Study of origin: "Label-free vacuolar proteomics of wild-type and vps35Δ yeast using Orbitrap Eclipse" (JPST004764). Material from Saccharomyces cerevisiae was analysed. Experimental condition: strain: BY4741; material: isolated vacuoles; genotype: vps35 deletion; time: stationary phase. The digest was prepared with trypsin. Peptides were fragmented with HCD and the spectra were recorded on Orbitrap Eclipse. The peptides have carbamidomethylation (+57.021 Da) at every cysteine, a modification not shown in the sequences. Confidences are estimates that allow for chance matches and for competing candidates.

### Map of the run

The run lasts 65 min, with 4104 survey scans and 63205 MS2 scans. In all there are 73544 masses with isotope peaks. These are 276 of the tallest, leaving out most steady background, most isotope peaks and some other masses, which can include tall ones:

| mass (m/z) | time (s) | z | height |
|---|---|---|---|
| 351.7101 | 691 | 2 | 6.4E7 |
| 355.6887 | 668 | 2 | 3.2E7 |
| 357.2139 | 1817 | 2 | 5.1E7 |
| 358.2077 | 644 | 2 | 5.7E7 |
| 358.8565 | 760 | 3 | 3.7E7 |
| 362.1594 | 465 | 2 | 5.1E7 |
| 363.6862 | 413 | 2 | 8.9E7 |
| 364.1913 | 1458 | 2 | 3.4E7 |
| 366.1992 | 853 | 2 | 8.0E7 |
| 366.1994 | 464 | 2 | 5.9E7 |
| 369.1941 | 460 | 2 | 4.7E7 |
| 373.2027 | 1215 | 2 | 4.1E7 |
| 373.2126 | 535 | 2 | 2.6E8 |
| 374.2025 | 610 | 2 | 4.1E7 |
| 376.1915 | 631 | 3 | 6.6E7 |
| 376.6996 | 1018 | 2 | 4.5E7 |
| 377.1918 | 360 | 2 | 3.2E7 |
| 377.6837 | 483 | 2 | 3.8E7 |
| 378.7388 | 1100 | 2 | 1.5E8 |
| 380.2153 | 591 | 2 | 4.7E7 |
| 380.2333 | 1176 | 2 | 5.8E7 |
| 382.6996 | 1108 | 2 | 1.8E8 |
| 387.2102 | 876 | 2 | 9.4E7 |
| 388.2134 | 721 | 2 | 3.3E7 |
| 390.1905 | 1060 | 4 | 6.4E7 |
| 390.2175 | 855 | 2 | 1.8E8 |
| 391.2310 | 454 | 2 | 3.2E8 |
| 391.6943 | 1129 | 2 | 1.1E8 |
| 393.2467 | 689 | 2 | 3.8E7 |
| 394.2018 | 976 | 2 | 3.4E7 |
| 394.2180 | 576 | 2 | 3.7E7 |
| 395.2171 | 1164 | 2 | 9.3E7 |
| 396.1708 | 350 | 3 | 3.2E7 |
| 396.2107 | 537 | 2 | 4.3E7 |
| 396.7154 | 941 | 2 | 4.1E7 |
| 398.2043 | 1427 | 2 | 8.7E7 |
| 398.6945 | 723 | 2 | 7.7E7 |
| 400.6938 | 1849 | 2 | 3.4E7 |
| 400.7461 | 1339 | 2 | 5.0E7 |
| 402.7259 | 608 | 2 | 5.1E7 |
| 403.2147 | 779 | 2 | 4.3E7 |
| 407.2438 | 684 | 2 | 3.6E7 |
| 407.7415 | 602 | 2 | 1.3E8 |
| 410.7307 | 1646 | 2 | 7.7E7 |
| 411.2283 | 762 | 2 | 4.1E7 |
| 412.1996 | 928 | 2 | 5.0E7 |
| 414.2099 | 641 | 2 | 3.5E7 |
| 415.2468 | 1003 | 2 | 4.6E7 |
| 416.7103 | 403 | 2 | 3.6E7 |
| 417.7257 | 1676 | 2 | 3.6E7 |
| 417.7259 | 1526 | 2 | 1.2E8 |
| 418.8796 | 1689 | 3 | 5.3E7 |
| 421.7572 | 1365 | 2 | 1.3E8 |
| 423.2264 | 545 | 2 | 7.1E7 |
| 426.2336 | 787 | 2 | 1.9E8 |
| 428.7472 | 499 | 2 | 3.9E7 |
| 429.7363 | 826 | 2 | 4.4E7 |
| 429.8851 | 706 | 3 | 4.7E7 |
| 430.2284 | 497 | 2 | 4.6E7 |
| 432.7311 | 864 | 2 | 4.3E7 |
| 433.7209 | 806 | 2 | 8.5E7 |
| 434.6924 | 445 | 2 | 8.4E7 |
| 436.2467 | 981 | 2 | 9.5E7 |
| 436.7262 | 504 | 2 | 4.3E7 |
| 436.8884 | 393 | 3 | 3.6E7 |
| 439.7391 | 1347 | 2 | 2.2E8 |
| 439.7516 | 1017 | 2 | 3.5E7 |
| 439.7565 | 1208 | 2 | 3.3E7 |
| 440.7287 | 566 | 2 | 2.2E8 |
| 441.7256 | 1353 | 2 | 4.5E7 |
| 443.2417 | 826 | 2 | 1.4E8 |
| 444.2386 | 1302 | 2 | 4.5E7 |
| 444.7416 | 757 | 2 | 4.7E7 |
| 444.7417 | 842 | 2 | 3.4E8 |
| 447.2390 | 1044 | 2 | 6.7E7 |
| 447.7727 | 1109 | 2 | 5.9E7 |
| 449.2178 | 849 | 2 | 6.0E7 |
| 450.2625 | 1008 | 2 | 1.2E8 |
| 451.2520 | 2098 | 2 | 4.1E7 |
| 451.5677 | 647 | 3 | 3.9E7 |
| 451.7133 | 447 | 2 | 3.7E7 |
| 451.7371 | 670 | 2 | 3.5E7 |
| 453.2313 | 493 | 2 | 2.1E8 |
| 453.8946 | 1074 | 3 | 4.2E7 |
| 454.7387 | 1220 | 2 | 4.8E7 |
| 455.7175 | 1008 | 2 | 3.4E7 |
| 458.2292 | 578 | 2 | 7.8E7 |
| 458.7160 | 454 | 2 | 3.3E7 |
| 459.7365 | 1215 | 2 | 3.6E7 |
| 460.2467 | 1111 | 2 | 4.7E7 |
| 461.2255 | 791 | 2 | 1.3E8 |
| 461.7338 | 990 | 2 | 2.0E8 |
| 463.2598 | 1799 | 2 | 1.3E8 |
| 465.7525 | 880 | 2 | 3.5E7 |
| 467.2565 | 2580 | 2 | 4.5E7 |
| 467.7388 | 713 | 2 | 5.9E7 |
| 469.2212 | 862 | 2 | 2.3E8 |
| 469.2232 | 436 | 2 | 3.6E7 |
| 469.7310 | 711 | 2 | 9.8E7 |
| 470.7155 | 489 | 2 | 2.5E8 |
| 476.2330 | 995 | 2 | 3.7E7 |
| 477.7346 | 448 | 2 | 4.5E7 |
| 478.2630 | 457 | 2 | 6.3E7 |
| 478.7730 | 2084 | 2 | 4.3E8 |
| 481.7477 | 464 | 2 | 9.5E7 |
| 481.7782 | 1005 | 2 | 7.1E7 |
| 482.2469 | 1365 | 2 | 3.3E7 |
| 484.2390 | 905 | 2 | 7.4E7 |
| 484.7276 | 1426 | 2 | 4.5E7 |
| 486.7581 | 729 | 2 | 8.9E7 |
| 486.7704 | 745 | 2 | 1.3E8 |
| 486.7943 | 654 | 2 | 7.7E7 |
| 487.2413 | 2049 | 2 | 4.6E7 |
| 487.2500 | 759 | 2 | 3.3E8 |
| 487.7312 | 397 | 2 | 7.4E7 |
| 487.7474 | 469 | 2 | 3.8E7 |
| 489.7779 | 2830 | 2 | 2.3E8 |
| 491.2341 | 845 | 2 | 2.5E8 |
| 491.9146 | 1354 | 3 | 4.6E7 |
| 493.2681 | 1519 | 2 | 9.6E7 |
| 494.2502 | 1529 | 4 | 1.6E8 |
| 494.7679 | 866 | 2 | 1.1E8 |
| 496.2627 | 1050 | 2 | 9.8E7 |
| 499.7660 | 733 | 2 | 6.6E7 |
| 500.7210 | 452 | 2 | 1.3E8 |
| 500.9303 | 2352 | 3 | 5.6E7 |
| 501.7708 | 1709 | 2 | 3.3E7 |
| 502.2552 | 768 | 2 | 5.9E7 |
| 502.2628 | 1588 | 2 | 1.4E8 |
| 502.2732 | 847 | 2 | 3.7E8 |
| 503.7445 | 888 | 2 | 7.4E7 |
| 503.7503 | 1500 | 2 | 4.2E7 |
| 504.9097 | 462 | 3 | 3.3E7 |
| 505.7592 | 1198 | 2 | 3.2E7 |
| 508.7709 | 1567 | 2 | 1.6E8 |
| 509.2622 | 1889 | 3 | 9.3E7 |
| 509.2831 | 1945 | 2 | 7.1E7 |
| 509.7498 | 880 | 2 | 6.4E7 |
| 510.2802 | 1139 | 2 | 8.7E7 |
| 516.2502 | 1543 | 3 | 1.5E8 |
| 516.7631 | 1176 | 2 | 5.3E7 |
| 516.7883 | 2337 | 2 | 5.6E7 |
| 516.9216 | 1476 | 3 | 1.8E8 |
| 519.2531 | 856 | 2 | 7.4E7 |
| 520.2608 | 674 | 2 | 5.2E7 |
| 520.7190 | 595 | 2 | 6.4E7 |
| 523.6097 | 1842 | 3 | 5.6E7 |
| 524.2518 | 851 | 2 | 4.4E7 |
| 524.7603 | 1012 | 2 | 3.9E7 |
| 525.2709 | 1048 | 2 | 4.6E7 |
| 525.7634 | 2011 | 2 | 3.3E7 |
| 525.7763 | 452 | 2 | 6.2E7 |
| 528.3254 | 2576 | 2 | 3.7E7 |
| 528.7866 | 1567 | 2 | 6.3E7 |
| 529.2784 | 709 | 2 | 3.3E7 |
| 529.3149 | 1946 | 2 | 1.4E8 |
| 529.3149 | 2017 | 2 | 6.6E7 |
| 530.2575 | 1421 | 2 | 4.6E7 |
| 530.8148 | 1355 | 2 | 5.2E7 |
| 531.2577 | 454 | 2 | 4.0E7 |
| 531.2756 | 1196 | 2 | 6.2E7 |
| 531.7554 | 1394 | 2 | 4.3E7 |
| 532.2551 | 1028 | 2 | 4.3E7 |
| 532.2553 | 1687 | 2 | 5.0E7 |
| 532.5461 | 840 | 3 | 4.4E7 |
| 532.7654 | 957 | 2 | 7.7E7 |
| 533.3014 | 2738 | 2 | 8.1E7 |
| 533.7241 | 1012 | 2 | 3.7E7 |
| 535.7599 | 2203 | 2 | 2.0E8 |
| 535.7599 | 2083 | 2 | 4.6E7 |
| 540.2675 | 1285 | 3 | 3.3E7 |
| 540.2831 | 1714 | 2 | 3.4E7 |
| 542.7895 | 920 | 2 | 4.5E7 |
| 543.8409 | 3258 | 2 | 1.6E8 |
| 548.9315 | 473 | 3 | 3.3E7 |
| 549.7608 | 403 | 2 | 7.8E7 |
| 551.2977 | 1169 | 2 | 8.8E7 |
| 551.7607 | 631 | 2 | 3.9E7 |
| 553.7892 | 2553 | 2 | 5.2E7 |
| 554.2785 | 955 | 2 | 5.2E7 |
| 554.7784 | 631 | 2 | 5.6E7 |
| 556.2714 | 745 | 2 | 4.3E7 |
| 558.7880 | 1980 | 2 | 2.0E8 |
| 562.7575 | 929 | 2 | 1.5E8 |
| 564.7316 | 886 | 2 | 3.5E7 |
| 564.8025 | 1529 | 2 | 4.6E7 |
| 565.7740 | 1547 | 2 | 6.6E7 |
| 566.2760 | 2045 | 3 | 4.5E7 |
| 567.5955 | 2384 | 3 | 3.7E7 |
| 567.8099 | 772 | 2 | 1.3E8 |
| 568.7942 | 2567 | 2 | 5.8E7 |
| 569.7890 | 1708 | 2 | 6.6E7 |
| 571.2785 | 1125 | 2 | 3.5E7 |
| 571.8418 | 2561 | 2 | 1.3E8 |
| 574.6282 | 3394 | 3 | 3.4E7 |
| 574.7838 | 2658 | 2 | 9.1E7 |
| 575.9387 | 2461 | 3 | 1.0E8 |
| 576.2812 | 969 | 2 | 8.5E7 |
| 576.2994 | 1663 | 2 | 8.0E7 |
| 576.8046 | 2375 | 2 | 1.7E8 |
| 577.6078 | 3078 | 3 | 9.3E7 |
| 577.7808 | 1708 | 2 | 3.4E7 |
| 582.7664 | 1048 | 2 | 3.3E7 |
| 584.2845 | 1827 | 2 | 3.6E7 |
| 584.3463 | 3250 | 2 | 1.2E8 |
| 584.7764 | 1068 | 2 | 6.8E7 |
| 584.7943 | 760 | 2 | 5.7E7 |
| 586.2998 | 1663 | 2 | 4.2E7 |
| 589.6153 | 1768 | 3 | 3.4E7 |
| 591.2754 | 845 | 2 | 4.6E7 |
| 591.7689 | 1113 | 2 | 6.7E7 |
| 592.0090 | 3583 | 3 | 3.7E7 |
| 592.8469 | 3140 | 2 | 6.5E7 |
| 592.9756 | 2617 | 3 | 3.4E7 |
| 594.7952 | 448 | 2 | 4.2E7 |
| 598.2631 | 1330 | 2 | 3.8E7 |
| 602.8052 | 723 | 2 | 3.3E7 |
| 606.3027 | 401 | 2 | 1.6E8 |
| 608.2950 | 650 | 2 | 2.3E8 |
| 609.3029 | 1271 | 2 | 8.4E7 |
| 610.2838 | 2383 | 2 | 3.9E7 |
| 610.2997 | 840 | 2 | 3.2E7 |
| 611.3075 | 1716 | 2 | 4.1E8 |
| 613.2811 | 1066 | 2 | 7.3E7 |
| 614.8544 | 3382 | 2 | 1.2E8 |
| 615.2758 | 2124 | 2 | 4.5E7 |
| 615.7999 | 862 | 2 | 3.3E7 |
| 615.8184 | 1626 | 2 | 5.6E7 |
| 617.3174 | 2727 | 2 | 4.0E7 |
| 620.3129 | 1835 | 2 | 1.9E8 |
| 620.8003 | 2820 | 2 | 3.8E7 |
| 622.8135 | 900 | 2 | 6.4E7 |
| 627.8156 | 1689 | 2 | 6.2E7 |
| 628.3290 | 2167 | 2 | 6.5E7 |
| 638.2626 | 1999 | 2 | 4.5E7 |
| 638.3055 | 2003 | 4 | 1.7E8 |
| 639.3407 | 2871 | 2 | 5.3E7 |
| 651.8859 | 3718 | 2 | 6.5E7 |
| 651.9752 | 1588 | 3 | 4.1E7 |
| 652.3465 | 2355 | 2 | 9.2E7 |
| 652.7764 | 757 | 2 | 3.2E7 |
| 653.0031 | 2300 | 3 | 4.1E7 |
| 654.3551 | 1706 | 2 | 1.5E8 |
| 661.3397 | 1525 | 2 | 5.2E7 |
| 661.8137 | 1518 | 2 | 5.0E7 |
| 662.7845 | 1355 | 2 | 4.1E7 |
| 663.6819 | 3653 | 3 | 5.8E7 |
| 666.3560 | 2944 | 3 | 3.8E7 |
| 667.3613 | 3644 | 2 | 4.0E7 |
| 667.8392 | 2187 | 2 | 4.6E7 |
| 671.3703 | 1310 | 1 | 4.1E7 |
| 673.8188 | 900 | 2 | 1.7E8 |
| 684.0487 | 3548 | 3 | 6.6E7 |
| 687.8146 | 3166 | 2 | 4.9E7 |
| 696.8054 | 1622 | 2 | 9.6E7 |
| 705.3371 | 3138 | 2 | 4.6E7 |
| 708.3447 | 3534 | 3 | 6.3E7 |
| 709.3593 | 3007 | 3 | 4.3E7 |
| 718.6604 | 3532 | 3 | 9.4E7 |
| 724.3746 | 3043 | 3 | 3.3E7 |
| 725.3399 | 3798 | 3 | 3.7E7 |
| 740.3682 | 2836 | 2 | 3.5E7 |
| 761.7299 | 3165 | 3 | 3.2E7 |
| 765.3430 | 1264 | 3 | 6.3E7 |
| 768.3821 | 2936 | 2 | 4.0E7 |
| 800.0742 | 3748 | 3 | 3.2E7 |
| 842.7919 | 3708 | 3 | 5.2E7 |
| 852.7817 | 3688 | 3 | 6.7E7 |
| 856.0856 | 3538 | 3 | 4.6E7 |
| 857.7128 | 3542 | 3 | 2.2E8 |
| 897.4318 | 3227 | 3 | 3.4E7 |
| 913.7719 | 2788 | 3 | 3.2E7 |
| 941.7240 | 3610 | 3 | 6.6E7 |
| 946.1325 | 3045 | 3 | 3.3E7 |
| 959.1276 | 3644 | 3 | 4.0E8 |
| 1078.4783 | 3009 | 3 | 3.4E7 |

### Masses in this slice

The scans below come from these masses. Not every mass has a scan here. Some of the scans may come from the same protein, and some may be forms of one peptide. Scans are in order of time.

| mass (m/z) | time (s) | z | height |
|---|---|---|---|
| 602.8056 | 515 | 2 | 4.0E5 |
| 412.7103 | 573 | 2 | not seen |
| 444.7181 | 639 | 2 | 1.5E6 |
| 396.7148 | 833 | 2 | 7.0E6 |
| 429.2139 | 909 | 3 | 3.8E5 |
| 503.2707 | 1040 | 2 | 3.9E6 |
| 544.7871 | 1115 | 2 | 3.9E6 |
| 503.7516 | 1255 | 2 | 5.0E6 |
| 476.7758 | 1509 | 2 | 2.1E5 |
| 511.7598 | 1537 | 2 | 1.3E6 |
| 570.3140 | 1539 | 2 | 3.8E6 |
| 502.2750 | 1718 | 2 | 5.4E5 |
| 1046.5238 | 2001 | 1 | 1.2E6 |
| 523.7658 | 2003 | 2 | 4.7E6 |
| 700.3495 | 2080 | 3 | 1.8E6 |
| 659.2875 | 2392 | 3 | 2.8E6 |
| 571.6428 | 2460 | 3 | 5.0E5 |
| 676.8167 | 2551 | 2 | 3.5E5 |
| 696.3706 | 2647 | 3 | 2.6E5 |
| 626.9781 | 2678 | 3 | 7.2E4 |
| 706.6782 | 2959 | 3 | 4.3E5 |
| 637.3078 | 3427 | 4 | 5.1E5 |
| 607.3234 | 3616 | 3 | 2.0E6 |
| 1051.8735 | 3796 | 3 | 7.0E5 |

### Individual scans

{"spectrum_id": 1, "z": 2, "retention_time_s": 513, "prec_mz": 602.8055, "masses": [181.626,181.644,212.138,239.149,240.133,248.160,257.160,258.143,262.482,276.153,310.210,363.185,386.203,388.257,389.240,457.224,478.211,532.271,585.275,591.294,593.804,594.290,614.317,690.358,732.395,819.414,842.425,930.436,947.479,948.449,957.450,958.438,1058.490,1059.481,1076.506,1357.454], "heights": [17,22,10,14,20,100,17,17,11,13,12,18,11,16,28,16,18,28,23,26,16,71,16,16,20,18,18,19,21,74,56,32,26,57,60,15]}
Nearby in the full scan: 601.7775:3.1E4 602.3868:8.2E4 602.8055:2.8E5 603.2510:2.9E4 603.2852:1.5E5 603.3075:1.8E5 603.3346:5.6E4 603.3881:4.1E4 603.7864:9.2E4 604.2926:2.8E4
Marked peaks: y2 +TK = 248.160, y3 +D = 363.185, y4 +D = 478.211, y5 +L = 591.294, y6 +V = 690.358, y7 +E = 819.414, y8 +E = 948.449, y9 +Q = 1076.506, b2 +KQ = 257.160, b3 +E = 386.203, b5 +EV = 614.317, b7 +LD = 842.425, b8 +D = 957.450, b9 +T = 1058.490, y8-H2O = 930.436, y9-NH3 = 1059.481, b2-H2O = 239.149, b2-NH3 = 240.133, prec-H2O++ = 593.804, prec-NH3++ = 594.290, int EVLD = 457.224
Candidate peptides:
1. KQEEVLDDTK (almost certain)
Source protein: Tubulin-specific chaperone A (RBL2, P48606)

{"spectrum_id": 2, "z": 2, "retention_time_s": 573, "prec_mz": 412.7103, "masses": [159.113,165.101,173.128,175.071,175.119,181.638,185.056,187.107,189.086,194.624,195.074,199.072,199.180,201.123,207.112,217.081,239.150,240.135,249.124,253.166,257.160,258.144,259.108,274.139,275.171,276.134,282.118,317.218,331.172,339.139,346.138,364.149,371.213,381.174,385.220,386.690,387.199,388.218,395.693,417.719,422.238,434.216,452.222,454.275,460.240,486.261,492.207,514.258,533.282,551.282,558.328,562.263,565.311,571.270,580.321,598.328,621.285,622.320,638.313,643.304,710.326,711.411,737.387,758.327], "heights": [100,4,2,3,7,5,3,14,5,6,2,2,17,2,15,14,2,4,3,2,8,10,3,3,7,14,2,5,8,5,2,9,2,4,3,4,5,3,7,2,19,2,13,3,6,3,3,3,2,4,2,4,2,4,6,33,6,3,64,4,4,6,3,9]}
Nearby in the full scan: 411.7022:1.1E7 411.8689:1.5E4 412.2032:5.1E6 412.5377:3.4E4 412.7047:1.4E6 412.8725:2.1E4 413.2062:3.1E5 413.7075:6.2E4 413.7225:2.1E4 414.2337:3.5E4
Marked peaks: y2 +QK = 275.171, y3 +F = 422.238, y4 +E = 551.282, y5 +S = 638.313, y6 +V = 737.387, b2 +SV = 187.107, b3 +S = 274.139, y2-H2O = 257.160, y2-NH3 = 258.144, y5-NH3 = 621.285, a2 = 159.113, int SE-CO = 189.086, int SE-H2O = 199.072, int SE = 217.081, int FQ = 276.134, int SEF-H2O = 346.138, int SEF = 364.149, int SEFQ = 492.207
Candidate peptides:
1. SVSEFQK (almost certain)
Source protein: Integral membrane protein SED5 (SED5, Q01590)

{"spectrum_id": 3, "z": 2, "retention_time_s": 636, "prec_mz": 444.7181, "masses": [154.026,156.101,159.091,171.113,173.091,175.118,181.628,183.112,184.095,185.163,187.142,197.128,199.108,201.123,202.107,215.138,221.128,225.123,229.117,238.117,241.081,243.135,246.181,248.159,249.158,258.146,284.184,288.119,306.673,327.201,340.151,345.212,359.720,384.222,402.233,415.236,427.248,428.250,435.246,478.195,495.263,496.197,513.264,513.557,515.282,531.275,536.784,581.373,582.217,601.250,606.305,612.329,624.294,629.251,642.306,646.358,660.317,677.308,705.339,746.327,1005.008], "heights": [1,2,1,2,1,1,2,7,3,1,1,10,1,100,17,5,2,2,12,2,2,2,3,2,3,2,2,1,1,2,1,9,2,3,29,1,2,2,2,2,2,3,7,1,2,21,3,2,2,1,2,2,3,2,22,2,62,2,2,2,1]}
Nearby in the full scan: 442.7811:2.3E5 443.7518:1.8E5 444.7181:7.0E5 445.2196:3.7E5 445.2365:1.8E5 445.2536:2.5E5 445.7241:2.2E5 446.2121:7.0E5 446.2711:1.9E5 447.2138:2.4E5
Marked peaks: y2 +TK = 248.159, y3 +P = 345.212, y4 +G = 402.233, y5 +E = 531.275, y6 +E = 660.317, b2 +DL = 229.117, y3-H2O = 327.201, y4-H2O = 384.222, y5-H2O = 513.264, y6-H2O = 642.306, b3-H2O = 340.151, a2 = 201.123, int PT-CO = 171.113, int PT = 199.108, int LE-CO = 215.138, int LE-H2O = 225.123, int LE = 243.135
Candidate peptides:
1. DLEEGPTK (almost certain)
Source protein: Peptidyl-prolyl cis-trans isomerase (FPR3, P38911)

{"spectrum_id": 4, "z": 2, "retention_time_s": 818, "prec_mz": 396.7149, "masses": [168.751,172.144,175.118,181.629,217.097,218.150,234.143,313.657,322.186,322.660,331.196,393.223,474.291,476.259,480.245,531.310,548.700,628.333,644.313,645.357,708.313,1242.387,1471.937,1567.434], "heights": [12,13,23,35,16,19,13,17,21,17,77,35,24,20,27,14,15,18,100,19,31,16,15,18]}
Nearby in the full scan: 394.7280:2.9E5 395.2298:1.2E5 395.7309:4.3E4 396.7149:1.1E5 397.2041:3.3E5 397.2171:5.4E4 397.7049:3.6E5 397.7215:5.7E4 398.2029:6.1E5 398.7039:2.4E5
Marked peaks: y2 +SK = 234.143, y3 +P = 331.196, y5 +SL = 531.310, y6 +N = 645.357, y6-NH3 = 628.333
Candidate peptides:
1. FNSLPSK (highly likely)
Source protein: Branchpoint-bridging protein (MSL5, Q12186)

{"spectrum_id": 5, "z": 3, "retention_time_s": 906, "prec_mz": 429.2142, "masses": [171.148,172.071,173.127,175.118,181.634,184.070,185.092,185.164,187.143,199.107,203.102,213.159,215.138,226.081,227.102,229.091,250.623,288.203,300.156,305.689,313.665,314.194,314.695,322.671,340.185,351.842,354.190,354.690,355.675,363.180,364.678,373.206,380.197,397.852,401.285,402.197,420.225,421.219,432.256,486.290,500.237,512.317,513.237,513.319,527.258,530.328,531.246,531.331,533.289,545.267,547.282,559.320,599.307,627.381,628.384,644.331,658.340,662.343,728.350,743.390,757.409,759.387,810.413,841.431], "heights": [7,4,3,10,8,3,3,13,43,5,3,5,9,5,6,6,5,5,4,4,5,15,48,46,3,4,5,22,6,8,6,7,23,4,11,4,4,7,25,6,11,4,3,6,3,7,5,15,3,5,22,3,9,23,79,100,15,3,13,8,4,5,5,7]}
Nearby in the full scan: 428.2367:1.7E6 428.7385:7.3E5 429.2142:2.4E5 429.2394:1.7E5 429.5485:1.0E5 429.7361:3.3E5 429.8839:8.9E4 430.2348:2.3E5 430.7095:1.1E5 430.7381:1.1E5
Marked peaks: y1 +R = 175.118, y3 +GM = 363.180, y4 +H = 500.237, y4++ = 250.623, y5 +V = 599.307, y5++ = 300.156, y6 +E = 728.350, y6++ = 364.678, y7 +I = 841.431, y7++ = 421.219, y6-H2O++ = 355.675, b2-NH3 = 226.081
Candidate peptides:
1. NQTTIEVHGMR (highly likely)
Source protein: Palmitoyltransferase PFA3 (PFA3, P42836)
Probable second peptide in the scan: GGNPELIR [z=2] - b3 = 229.091, y2 = 288.203, y3 = 401.285, y4 = 530.328, y5 = 627.381

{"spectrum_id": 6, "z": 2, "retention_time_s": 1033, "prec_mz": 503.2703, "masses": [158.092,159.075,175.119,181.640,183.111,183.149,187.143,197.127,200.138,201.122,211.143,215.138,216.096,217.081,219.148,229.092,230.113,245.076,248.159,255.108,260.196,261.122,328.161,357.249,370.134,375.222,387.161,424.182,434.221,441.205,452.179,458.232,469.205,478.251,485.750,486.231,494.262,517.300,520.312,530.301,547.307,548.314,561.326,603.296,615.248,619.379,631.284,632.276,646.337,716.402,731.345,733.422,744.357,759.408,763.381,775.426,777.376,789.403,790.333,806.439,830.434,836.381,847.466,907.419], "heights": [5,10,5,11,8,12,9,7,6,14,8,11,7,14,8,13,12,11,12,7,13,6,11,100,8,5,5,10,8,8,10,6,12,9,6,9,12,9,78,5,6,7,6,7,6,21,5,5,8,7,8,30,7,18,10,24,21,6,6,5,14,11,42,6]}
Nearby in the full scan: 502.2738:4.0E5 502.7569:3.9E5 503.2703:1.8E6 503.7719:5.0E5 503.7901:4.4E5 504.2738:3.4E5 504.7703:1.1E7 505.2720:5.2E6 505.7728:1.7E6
Marked peaks: y2 +IK = 260.196, y3 +P = 357.249, y4 +Y = 520.312, y5 +V = 619.379, y6 +N = 733.422, y7 +N = 847.466, b2 +GT = 159.075, b4 +NN = 387.161, b5 +V = 486.231, y6-NH3 = 716.402, y7-NH3 = 830.434, b3-H2O = 255.108, b4-NH3 = 370.134, b5-NH3 = 469.205, b6-H2O = 631.284, a5 = 458.232, prec-H2O++ = 494.262, int PI-CO = 183.149, int PI = 211.143, int TN = 216.096, int NN = 229.092, int YP = 261.122, int NNV = 328.161
Candidate peptides:
1. GTNNVYPIK (almost certain)
Source protein: Sec sixty-one protein homolog (SSH1, P38353)

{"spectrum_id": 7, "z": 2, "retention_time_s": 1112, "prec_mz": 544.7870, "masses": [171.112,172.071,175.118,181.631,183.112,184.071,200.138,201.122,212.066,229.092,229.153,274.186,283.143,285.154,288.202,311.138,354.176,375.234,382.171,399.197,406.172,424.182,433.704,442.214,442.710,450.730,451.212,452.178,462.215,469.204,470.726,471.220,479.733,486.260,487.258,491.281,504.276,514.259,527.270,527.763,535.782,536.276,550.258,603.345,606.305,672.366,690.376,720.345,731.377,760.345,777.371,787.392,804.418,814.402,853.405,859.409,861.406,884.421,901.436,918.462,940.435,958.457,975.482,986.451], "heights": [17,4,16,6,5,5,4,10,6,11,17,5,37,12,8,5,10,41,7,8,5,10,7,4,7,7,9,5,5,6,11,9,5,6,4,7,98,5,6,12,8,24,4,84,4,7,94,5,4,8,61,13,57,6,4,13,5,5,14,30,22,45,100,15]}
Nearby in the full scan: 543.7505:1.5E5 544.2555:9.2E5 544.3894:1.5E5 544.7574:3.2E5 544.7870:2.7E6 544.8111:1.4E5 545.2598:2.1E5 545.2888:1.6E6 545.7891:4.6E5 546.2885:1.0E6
Marked peaks: y1 +R = 175.118, y2 +L = 288.202, y3 +S = 375.234, y4 +E = 504.276, y5 +V = 603.345, y6 +S = 690.376, y7 +N = 804.418, y8 +N = 918.462, y9 +G = 975.482, b2 +LG = 171.112, b3 +N = 285.154, b4 +N = 399.197, y4-H2O = 486.260, y6-H2O = 672.366, y7-NH3 = 787.392, y8-NH3 = 901.436, y8-H2O++ = 450.730, y9-NH3 = 958.457, y9-NH3++ = 479.733, b4-NH3 = 382.171, b5-NH3 = 469.204, prec-H2O++ = 535.782, prec-NH3++ = 536.276, int GN = 172.071, int SL-H2O = 183.112, int SL = 201.122, int NN = 229.092
Candidate peptides:
1. LGNNSVESLR (almost certain)
Source protein: Vacuolar cation-transporting ATPase YPK9 (YPK9, Q12697)
Probable second peptide in the scan: FYGNDGSSLK [z=2] - b2 = 311.138, y5 = 491.281, y6 = 606.305, y7 = 720.345, y8 = 777.371, y9 = 940.435

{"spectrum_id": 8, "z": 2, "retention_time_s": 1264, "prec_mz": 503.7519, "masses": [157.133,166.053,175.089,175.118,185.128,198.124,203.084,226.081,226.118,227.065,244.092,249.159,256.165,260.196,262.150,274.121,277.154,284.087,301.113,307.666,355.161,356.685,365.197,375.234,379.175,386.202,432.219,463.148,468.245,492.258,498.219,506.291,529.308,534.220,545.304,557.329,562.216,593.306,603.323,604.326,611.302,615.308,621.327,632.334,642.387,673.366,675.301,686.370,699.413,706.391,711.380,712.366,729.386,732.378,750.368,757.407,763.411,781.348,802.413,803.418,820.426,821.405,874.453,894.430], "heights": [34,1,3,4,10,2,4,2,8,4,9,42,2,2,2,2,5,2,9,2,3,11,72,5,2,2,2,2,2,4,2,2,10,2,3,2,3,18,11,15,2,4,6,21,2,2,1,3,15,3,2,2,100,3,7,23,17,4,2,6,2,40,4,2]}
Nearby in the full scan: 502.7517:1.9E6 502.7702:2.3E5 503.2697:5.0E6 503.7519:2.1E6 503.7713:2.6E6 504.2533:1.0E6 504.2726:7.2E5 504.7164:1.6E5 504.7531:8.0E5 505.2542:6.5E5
Marked peaks: y1 +R = 175.118, y3 +M(+15.99)G = 379.175, y4 +L = 492.258, y5 +T = 593.306, y6 +I = 706.391, y7 +G = 763.411, b2 +DQ = 244.092, b3 +G = 301.113, y5-CH4SO = 529.308, y6-CH4SO = 642.387, y7-CH4SO = 699.413, b2-H2O = 226.081, b2-NH3 = 227.065, b3-NH3 = 284.087, b5-NH3 = 498.219, b6-NH3 = 611.302
Candidate peptides:
1. DQGITLM(+15.99)GR (highly likely)
Source protein: Sec sixty-one protein homolog (SSH1, P38353)

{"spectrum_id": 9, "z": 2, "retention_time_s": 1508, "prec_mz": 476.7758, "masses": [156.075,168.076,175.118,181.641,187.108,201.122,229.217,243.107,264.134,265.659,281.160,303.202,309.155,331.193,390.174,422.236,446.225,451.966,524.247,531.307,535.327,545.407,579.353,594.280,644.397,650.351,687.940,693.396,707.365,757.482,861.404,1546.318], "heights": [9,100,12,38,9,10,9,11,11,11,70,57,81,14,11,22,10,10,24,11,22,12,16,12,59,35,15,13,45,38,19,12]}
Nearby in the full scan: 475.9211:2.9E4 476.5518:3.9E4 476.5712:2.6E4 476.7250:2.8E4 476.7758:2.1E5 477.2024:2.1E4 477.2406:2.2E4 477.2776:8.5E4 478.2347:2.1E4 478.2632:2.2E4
Marked peaks: nothing assigned
Candidate peptides: no reliable match

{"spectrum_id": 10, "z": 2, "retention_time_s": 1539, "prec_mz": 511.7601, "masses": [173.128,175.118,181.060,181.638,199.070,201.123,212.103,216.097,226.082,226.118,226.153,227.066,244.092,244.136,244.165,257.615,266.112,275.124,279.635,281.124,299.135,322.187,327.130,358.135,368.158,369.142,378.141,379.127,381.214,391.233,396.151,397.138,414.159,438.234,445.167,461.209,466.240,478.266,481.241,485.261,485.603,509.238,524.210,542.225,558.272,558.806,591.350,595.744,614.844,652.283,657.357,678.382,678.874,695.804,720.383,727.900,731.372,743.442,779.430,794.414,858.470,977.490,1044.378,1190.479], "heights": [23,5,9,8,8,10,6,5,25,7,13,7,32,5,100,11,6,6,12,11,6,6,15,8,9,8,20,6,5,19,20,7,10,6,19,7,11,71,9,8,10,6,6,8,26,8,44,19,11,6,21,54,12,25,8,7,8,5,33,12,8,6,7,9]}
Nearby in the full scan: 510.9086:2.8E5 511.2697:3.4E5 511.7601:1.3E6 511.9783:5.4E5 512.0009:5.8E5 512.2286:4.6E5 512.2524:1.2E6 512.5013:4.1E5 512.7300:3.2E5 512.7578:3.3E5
Marked peaks: y2 +PK = 244.165, y3 +F = 391.233, y4 +S = 478.266, y5 +I = 591.350, y6 +S = 678.382, y7 +T = 779.430, b2 +EN = 244.092, y2-H2O = 226.153, y7-H2O++ = 381.214, y8-H2O++ = 438.234, b2-H2O = 226.082, b2-NH3 = 227.066, b3-H2O = 327.130, b4-H2O = 414.159, a2 = 216.097, int SI-CO = 173.128, int SI = 201.123
Candidate peptides:
1. ENTSISFPK (almost certain)
Source protein: ERAD-associated E3 ubiquitin-protein ligase ASI1 (ASI1, P54074)

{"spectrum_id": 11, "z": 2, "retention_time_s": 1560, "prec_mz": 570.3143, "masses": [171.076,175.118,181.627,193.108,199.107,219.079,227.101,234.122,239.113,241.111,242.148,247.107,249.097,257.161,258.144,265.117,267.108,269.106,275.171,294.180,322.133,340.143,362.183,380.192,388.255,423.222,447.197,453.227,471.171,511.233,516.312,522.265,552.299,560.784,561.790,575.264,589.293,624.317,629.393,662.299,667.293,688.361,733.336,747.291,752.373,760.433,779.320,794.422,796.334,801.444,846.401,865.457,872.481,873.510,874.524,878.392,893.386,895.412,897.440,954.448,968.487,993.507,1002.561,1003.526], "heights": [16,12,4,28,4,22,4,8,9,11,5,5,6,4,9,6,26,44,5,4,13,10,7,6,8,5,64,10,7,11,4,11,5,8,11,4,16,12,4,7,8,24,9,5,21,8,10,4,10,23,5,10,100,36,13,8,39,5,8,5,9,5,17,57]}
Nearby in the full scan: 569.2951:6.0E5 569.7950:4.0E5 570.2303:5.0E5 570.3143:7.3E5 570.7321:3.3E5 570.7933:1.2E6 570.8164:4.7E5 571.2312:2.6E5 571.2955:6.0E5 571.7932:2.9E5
Marked peaks: y2 +QK = 275.171, y3 +L = 388.255, y4 +Q = 516.312, y5 +I = 629.393, y6 +M = 760.433, y7 +L = 873.510, y8 +E = 1002.561, b2 +HE = 267.108, b3 +L = 380.192, b4 +M = 511.233, b5 +I = 624.317, b6 +Q = 752.373, b7 +L = 865.457, b8 +Q = 993.507, y2-H2O = 257.161, y2-NH3 = 258.144, b2-H2O = 249.097, b3-H2O = 362.183, a2 = 239.113
Candidate peptides:
1. HELMIQLQK (almost certain)
Source protein: Vacuolar cation-transporting ATPase YPK9 (YPK9, Q12697)
Probable second peptide in the scan: HMAIVGELDR [z=2] - y1 = 175.118, b2 = 269.106, b3 = 340.143, b4 = 453.227, y5 = 589.293, y6 = 688.361, y7 = 801.444, y8 = 872.481, y9 = 1003.526

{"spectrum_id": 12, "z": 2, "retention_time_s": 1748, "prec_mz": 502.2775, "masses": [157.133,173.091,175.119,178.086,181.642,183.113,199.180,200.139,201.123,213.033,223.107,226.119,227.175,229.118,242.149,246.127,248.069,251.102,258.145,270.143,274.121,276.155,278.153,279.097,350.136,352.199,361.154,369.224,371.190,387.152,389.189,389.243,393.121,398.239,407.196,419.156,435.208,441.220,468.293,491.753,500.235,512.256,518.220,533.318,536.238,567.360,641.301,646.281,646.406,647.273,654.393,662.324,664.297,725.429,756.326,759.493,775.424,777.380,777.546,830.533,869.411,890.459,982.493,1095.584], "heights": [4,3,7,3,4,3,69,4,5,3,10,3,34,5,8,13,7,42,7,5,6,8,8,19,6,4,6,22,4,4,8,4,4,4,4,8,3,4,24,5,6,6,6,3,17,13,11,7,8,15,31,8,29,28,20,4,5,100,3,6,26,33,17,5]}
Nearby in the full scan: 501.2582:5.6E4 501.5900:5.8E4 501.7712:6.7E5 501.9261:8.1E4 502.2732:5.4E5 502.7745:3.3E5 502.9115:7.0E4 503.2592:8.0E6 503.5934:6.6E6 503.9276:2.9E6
Marked peaks: y2 +MK = 278.153, y3 +E = 407.196, y4 +E = 536.238, y5 +Q = 664.297, y6 +I = 777.380, y7 +L = 890.459, b2 +LL = 227.175, y5-H2O = 646.281, y5-NH3 = 647.273, a2 = 199.180, int IQ = 242.149, int IQE = 371.190, int QEE = 387.152, int IQEE = 500.235
Candidate peptides:
1. LLIQEEMK (almost certain)
Source protein: Vacuolar cation-transporting ATPase YPK9 (YPK9, Q12697)
Probable second peptide in the scan: YSCIILDEAHER [z=3] - y1 = 175.119, b2 = 251.102, y3 = 441.220, y4 = 512.256, y5 = 641.301, y6 = 756.326, y7 = 869.411, y8 = 982.493, y9 = 1095.584

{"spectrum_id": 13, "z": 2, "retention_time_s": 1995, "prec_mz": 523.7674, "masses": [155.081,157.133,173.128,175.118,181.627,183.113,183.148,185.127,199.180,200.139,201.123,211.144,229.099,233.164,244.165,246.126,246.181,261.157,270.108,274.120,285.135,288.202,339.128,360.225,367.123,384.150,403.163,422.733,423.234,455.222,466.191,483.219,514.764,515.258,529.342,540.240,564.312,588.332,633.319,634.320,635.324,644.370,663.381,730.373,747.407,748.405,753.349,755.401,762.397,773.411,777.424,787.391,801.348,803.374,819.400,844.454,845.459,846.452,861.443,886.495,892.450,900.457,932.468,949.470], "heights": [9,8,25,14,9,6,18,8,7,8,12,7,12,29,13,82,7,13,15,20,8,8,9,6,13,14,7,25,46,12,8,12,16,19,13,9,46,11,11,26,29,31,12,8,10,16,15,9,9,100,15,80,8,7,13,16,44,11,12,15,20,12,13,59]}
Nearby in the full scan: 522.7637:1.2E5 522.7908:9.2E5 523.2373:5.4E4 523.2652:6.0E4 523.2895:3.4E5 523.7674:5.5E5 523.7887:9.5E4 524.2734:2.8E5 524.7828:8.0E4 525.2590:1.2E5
Marked peaks: y1 +R = 175.118, y2 +L = 288.202, y4 +QL = 529.342, y5 +D = 644.370, y6 +E = 773.411, y7 +L = 886.495, b2 +CL = 274.120, b3 +E = 403.163, y6-H2O = 755.401, a2 = 246.126, prec-H2O++ = 514.764, prec-NH3++ = 515.258
Candidate peptides:
1. CLEDQLLR (almost certain)
Source protein: Palmitoyltransferase PFA3 (PFA3, P42836)

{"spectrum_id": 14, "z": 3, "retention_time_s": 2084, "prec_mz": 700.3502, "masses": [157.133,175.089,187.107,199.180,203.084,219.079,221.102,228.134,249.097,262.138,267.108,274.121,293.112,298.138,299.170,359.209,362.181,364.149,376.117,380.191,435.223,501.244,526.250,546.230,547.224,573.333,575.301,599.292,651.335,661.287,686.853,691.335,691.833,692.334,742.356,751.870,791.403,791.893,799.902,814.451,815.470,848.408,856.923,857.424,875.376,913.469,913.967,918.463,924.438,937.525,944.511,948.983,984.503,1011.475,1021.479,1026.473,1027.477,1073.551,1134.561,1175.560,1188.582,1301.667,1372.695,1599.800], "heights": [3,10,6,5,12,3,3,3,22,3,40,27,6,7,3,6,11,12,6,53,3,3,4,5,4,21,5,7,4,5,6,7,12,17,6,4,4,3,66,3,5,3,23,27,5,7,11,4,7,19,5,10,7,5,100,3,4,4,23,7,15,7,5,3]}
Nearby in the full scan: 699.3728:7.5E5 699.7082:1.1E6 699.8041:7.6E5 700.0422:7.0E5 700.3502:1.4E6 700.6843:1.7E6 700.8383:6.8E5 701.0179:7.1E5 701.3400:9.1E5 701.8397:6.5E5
Marked peaks: y5 = 573.333, y7 +NK = 815.470, y8 +E = 944.511, y9 +E = 1073.551, y10 +D = 1188.582, y11 +I = 1301.667, y11++ = 651.335, y12 +A = 1372.695, y12++ = 686.853, y14++ +PE = 799.902, y15++ +N = 856.923, y16++ +L = 913.469, y17++ +A = 948.983, y18++ +A = 984.503, b2 +MA = 203.084, b3 +A = 274.121, b5 +LN = 501.244, y15-NH3++ = 848.408, a2 = 175.089, int PEA = 298.138, int ALN = 299.170, int PEAID = 526.250, y15++ isotope = 857.424, y16++ isotope = 913.967
Candidate peptides:
1. MAALNPEAIDEENKPSTLR (almost certain)
Source protein: Peptidyl-prolyl cis-trans isomerase (FPR3, P38911)

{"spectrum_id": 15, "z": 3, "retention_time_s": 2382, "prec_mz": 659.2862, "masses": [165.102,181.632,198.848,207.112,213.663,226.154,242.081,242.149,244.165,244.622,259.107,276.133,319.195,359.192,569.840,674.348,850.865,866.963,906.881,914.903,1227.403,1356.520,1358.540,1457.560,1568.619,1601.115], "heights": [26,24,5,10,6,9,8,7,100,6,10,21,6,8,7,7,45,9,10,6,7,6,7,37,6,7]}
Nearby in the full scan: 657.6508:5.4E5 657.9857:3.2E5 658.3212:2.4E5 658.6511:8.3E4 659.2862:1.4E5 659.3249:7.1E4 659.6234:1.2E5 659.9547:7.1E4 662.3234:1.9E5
Marked peaks: nothing assigned
Candidate peptides: no confident match

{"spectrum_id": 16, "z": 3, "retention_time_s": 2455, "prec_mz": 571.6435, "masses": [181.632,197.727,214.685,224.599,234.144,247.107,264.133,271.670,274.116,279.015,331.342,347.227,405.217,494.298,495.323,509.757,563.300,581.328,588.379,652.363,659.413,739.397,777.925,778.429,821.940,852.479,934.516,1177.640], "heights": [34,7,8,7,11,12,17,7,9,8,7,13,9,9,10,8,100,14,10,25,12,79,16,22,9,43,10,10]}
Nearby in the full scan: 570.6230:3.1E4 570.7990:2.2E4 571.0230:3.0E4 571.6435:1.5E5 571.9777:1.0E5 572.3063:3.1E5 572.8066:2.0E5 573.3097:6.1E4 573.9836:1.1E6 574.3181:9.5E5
Marked peaks: y2 +SK = 234.144, y3 +L = 347.227, y6 +AQL = 659.413, y9 +SST = 934.516, y15++ = 777.925, y15++ isotope = 778.429
Candidate peptides:
1. ASGIAHEISSTAQLLSK (highly likely)
Source protein: Integral membrane protein SED5 (SED5, Q01590)

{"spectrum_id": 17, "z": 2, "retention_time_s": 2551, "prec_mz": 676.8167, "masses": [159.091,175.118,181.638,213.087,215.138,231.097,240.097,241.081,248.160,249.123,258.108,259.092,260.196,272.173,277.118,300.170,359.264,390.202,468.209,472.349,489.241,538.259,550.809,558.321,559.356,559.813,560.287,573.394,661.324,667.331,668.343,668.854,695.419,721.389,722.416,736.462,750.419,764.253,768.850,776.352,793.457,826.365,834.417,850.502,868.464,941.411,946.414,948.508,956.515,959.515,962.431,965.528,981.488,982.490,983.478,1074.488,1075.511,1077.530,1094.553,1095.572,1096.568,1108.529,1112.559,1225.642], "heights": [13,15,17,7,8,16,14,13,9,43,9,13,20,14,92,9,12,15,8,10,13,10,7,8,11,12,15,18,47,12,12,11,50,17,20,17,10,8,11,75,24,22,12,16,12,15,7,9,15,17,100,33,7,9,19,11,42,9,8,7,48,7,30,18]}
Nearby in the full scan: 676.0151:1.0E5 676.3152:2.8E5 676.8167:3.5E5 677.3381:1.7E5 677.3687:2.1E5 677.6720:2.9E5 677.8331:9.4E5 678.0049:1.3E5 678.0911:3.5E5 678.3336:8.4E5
Marked peaks: nothing assigned
Candidate peptides: unknown
Several fragments fit a peptide of similar m/z: FEIWDTAGQER [z=2] - y1 = 175.118, b2 = 277.118, b3 = 390.202, y4 = 489.241, y6 = 661.324, y7 = 776.352, y8 = 962.431, y9 = 1075.511

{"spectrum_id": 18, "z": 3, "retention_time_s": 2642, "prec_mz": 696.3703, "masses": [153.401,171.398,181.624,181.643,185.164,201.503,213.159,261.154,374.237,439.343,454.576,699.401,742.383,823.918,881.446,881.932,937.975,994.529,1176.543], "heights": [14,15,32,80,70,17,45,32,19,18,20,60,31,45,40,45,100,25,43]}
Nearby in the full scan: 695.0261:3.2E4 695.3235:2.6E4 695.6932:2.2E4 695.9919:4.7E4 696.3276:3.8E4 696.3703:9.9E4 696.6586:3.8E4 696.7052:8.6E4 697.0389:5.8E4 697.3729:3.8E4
Marked peaks: y2 +NK = 261.154, y3 +I = 374.237, y6 +PEV = 699.401, y13++ = 742.383, y14++ +Y = 823.918, y15++ +D = 881.446, y16++ +L = 937.975, y17++ +L = 994.529, b2 +VL = 213.159, a2 = 185.164
Candidate peptides:
1. VLLDYTRPISDDPEVINK (highly likely)
Source protein: Nicotinamidase (PNC1, P53184)

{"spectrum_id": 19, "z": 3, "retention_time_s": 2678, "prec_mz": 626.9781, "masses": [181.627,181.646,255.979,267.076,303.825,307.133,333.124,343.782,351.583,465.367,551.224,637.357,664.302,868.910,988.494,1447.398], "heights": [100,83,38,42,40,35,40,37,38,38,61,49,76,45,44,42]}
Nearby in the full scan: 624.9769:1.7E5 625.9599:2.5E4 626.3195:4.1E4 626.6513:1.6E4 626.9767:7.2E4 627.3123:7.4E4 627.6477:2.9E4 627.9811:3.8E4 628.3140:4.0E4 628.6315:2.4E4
Marked peaks: y5 = 637.357, y8 +STY = 988.494, b5 = 551.224, b6 +L = 664.302
Candidate peptides:
1. PHSDNLLNSTYLTFEK (highly likely)
Source protein: Protein arginine N-methyltransferase HSL7 (HSL7, P38274)

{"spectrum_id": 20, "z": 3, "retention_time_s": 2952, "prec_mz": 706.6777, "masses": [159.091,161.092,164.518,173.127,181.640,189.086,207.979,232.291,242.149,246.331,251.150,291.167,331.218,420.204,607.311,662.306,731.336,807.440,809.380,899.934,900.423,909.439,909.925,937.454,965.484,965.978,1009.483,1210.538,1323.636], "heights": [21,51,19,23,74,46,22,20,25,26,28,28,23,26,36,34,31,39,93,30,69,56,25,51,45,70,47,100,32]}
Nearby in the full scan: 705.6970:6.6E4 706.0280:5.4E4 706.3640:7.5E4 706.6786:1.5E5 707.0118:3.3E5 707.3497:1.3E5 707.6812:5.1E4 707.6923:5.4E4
Marked peaks: y3 +GSK = 291.167, y4 +E = 420.204, y6 +NQ = 662.306, y7 +F = 809.380, y8 +Q = 937.454, y10 +SW = 1210.538, y11 +I = 1323.636, y16++ = 965.484, b2 +TS = 189.086, y15-H2O++ = 899.934, y15-NH3++ = 900.423, a2 = 161.092, int LQ = 242.149, int IH = 251.150, W immonium = 159.091, y16++ isotope = 965.978
Candidate peptides:
1. TSLQDIHISWQFNQEGSK (highly likely)
Source protein: Trehalose synthase complex regulatory subunit TSL1 (TSL1, P38427)

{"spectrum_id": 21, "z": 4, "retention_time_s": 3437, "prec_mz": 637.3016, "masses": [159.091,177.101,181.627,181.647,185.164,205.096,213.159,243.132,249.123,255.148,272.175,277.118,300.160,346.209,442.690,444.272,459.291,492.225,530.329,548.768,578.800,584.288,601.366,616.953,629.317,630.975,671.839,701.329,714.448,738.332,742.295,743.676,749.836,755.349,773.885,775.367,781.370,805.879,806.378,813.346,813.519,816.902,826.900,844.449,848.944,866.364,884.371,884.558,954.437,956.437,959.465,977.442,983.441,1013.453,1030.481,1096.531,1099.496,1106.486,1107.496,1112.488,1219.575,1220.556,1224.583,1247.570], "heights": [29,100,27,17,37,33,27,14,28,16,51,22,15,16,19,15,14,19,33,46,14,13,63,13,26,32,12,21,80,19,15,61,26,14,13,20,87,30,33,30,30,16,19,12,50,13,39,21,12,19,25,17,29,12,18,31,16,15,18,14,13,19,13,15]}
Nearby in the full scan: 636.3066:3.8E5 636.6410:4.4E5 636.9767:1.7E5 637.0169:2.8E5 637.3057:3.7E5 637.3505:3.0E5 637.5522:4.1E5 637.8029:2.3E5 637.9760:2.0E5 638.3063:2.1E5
Marked peaks: y6 = 844.449, y7 +D = 959.465, y8 +H = 1096.531, y8++ = 548.768, y17+++ = 743.676, y18+++ +L = 781.370, b2 +GF = 205.096, y17-NH3++ = 1106.486, a2 = 177.101, W immonium = 159.091
Candidate peptides:
1. GFLTDREYYSAFHDIWNFHK (highly likely)
Source protein: Nicotinamidase (PNC1, P53184)

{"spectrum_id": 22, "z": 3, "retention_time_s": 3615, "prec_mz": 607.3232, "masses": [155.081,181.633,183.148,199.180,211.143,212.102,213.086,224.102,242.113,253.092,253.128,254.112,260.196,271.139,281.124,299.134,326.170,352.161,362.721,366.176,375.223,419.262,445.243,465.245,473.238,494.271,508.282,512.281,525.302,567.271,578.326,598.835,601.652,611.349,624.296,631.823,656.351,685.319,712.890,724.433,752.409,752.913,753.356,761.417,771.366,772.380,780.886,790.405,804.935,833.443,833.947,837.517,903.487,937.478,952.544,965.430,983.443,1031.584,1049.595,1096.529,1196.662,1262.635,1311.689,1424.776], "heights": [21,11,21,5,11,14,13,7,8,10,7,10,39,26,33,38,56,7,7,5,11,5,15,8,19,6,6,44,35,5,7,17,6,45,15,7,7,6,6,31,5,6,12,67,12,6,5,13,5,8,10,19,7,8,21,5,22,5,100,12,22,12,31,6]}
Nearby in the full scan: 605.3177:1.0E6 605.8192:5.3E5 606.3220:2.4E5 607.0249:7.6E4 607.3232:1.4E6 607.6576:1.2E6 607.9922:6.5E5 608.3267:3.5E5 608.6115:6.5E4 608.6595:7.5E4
Marked peaks: y2 +LK = 260.196, y3 +D = 375.223, y4 +H = 512.281, y5 +V = 611.349, y6 +L = 724.433, y6++ = 362.721, y7 +L = 837.517, y7++ = 419.262, y8 +D = 952.544, y9 +P = 1049.595, y9++ = 525.302, y10 +F = 1196.662, y10++ = 598.835, y11 +D = 1311.689, y11++ = 656.351, y12 +L = 1424.776, y12++ = 712.890, y13++ +P = 761.417, y14++ +S = 804.935, y15++ +G = 833.443, b2 +GP = 155.081, b3 +G = 212.102, b4 +S = 299.134, b7 +PLD = 624.296, b8 +F = 771.366, b10 +PD = 983.443, b11 +L = 1096.529, b15++ = 780.886, y4-H2O = 494.271, y9-H2O = 1031.584, y13-H2O++ = 752.409, b4-H2O = 281.124, b8-H2O = 753.356, b10-H2O = 965.430, a4 = 271.139, prec-NH3+++ = 601.652, int PL-CO = 183.148, int PL = 211.143, int PD = 213.086, int PGS-H2O = 224.102, int PGS = 242.113, int HD = 253.092, int PLD = 326.170, int VHD = 352.161, int HDL = 366.176, int LVHD = 465.245, int PLDF = 473.238, int PGSPLD = 567.271, int PLDFPD = 685.319, y13-H2O++ isotope = 752.913, y15++ isotope = 833.947
Candidate peptides:
1. GPGSPLDFPDLLVHDLK (highly likely)
Source protein: Palmitoyltransferase PFA3 (PFA3, P42836)

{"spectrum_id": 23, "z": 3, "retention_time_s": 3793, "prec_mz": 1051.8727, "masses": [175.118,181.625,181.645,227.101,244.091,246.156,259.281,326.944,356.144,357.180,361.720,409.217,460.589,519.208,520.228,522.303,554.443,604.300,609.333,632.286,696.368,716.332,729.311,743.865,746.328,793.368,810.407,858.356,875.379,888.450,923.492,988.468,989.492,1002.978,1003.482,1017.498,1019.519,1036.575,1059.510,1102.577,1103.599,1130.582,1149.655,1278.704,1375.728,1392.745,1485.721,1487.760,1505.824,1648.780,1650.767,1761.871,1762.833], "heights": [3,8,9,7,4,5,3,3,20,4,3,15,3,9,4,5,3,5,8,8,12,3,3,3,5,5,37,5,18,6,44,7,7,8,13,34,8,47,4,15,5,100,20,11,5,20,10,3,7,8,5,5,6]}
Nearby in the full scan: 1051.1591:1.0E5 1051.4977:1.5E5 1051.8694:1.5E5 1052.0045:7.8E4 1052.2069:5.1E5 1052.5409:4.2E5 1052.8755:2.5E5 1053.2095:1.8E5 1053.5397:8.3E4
Marked peaks: y1 +R = 175.118, y2 +A = 246.156, y3 +Y = 409.217, y4 +I = 522.303, y5 +S = 609.333, y6 +S = 696.368, y7 +N = 810.407, y8 +L = 923.492, y9 +L = 1036.575, y10 +I = 1149.655, y11 +E = 1278.704, y12 +N = 1392.745, y13 +L = 1505.824, b7 = 888.450, b8 +E = 1017.498, b9 +I = 1130.582, b12 +PEE = 1485.721, b13 +Y = 1648.780, b14 +L = 1761.871, b16++ +NE = 1002.978, b17++ +I = 1059.510, y12-NH3 = 1375.728, int PE = 227.101, int EN = 244.091, int PEE = 356.144, int PEEY = 519.208, b16++ isotope = 1003.482
Candidate peptides:
1. LLFRDENEIPEEYLNEILLNSSIYAR (almost certain)
Source protein: Vacuolar cation-transporting ATPase YPK9 (YPK9, Q12697)

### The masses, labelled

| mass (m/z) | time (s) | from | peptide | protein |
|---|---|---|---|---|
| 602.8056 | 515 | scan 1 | KQEEVLDDTK | RBL2 |
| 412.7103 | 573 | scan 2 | SVSEFQK | SED5 |
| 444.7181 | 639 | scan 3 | DLEEGPTK | FPR3 |
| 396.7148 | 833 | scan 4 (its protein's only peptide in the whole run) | FNSLPSK | MSL5 (rests on one peptide) |
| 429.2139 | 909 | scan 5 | NQTTIEVHGMR | PFA3 |
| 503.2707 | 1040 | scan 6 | GTNNVYPIK | SSH1 |
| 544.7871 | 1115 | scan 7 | LGNNSVESLR | YPK9 |
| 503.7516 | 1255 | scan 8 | DQGITLM(+15.99)GR | SSH1 |
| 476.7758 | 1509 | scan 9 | no label | - |
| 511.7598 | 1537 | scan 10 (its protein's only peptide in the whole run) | ENTSISFPK | ASI1 (rests on one peptide) |
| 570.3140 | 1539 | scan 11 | HELMIQLQK | YPK9 |
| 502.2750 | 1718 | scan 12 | LLIQEEMK | YPK9 |
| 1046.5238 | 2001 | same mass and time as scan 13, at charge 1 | CLEDQLLR | PFA3 |
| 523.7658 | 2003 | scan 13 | CLEDQLLR | PFA3 |
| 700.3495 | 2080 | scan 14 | MAALNPEAIDEENKPSTLR | FPR3 |
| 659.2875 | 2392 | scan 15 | no label | - |
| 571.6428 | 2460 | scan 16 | ASGIAHEISSTAQLLSK | SED5 |
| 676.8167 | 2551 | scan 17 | no label | - |
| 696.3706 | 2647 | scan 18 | VLLDYTRPISDDPEVINK | PNC1 |
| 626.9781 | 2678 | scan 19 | PHSDNLLNSTYLTFEK | HSL7 |
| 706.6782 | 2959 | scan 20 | TSLQDIHISWQFNQEGSK | TSL1 |
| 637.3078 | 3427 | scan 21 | GFLTDREYYSAFHDIWNFHK | PNC1 |
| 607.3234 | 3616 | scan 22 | GPGSPLDFPDLLVHDLK | PFA3 |
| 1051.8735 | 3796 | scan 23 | LLFRDENEIPEEYLNEILLNSSIYAR | YPK9 |

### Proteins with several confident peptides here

- Scans 2 and 16: 2 peptides of Integral membrane protein SED5 (SED5, Q01590). These scans cover residues 50-56 and 58-74 of its 340 residues.
- Scans 3 and 14: 2 peptides of Peptidyl-prolyl cis-trans isomerase (FPR3, P38911). These scans cover residues 35-53 and 280-287 of its 411 residues.
- Scans 5, 13 and 22: 3 peptides of Palmitoyltransferase PFA3 (PFA3, P42836). These scans cover residues 61-77, 217-227 and 308-315 of its 336 residues.
- Scans 6 and 8: 2 peptides of Sec sixty-one protein homolog (SSH1, P38353). These scans cover residues 279-287 and 402-410 of its 490 residues.
- Scans 7, 11, 12 and 23: 4 peptides of Vacuolar cation-transporting ATPase YPK9 (YPK9, Q12697). These scans cover residues 1113-1122, 1137-1162, 1169-1177 and 1461-1468 of its 1472 residues.
- Scans 18 and 21: 2 peptides of Nicotinamidase (PNC1, P53184). These scans cover residues 123-142 and 184-201 of its 216 residues.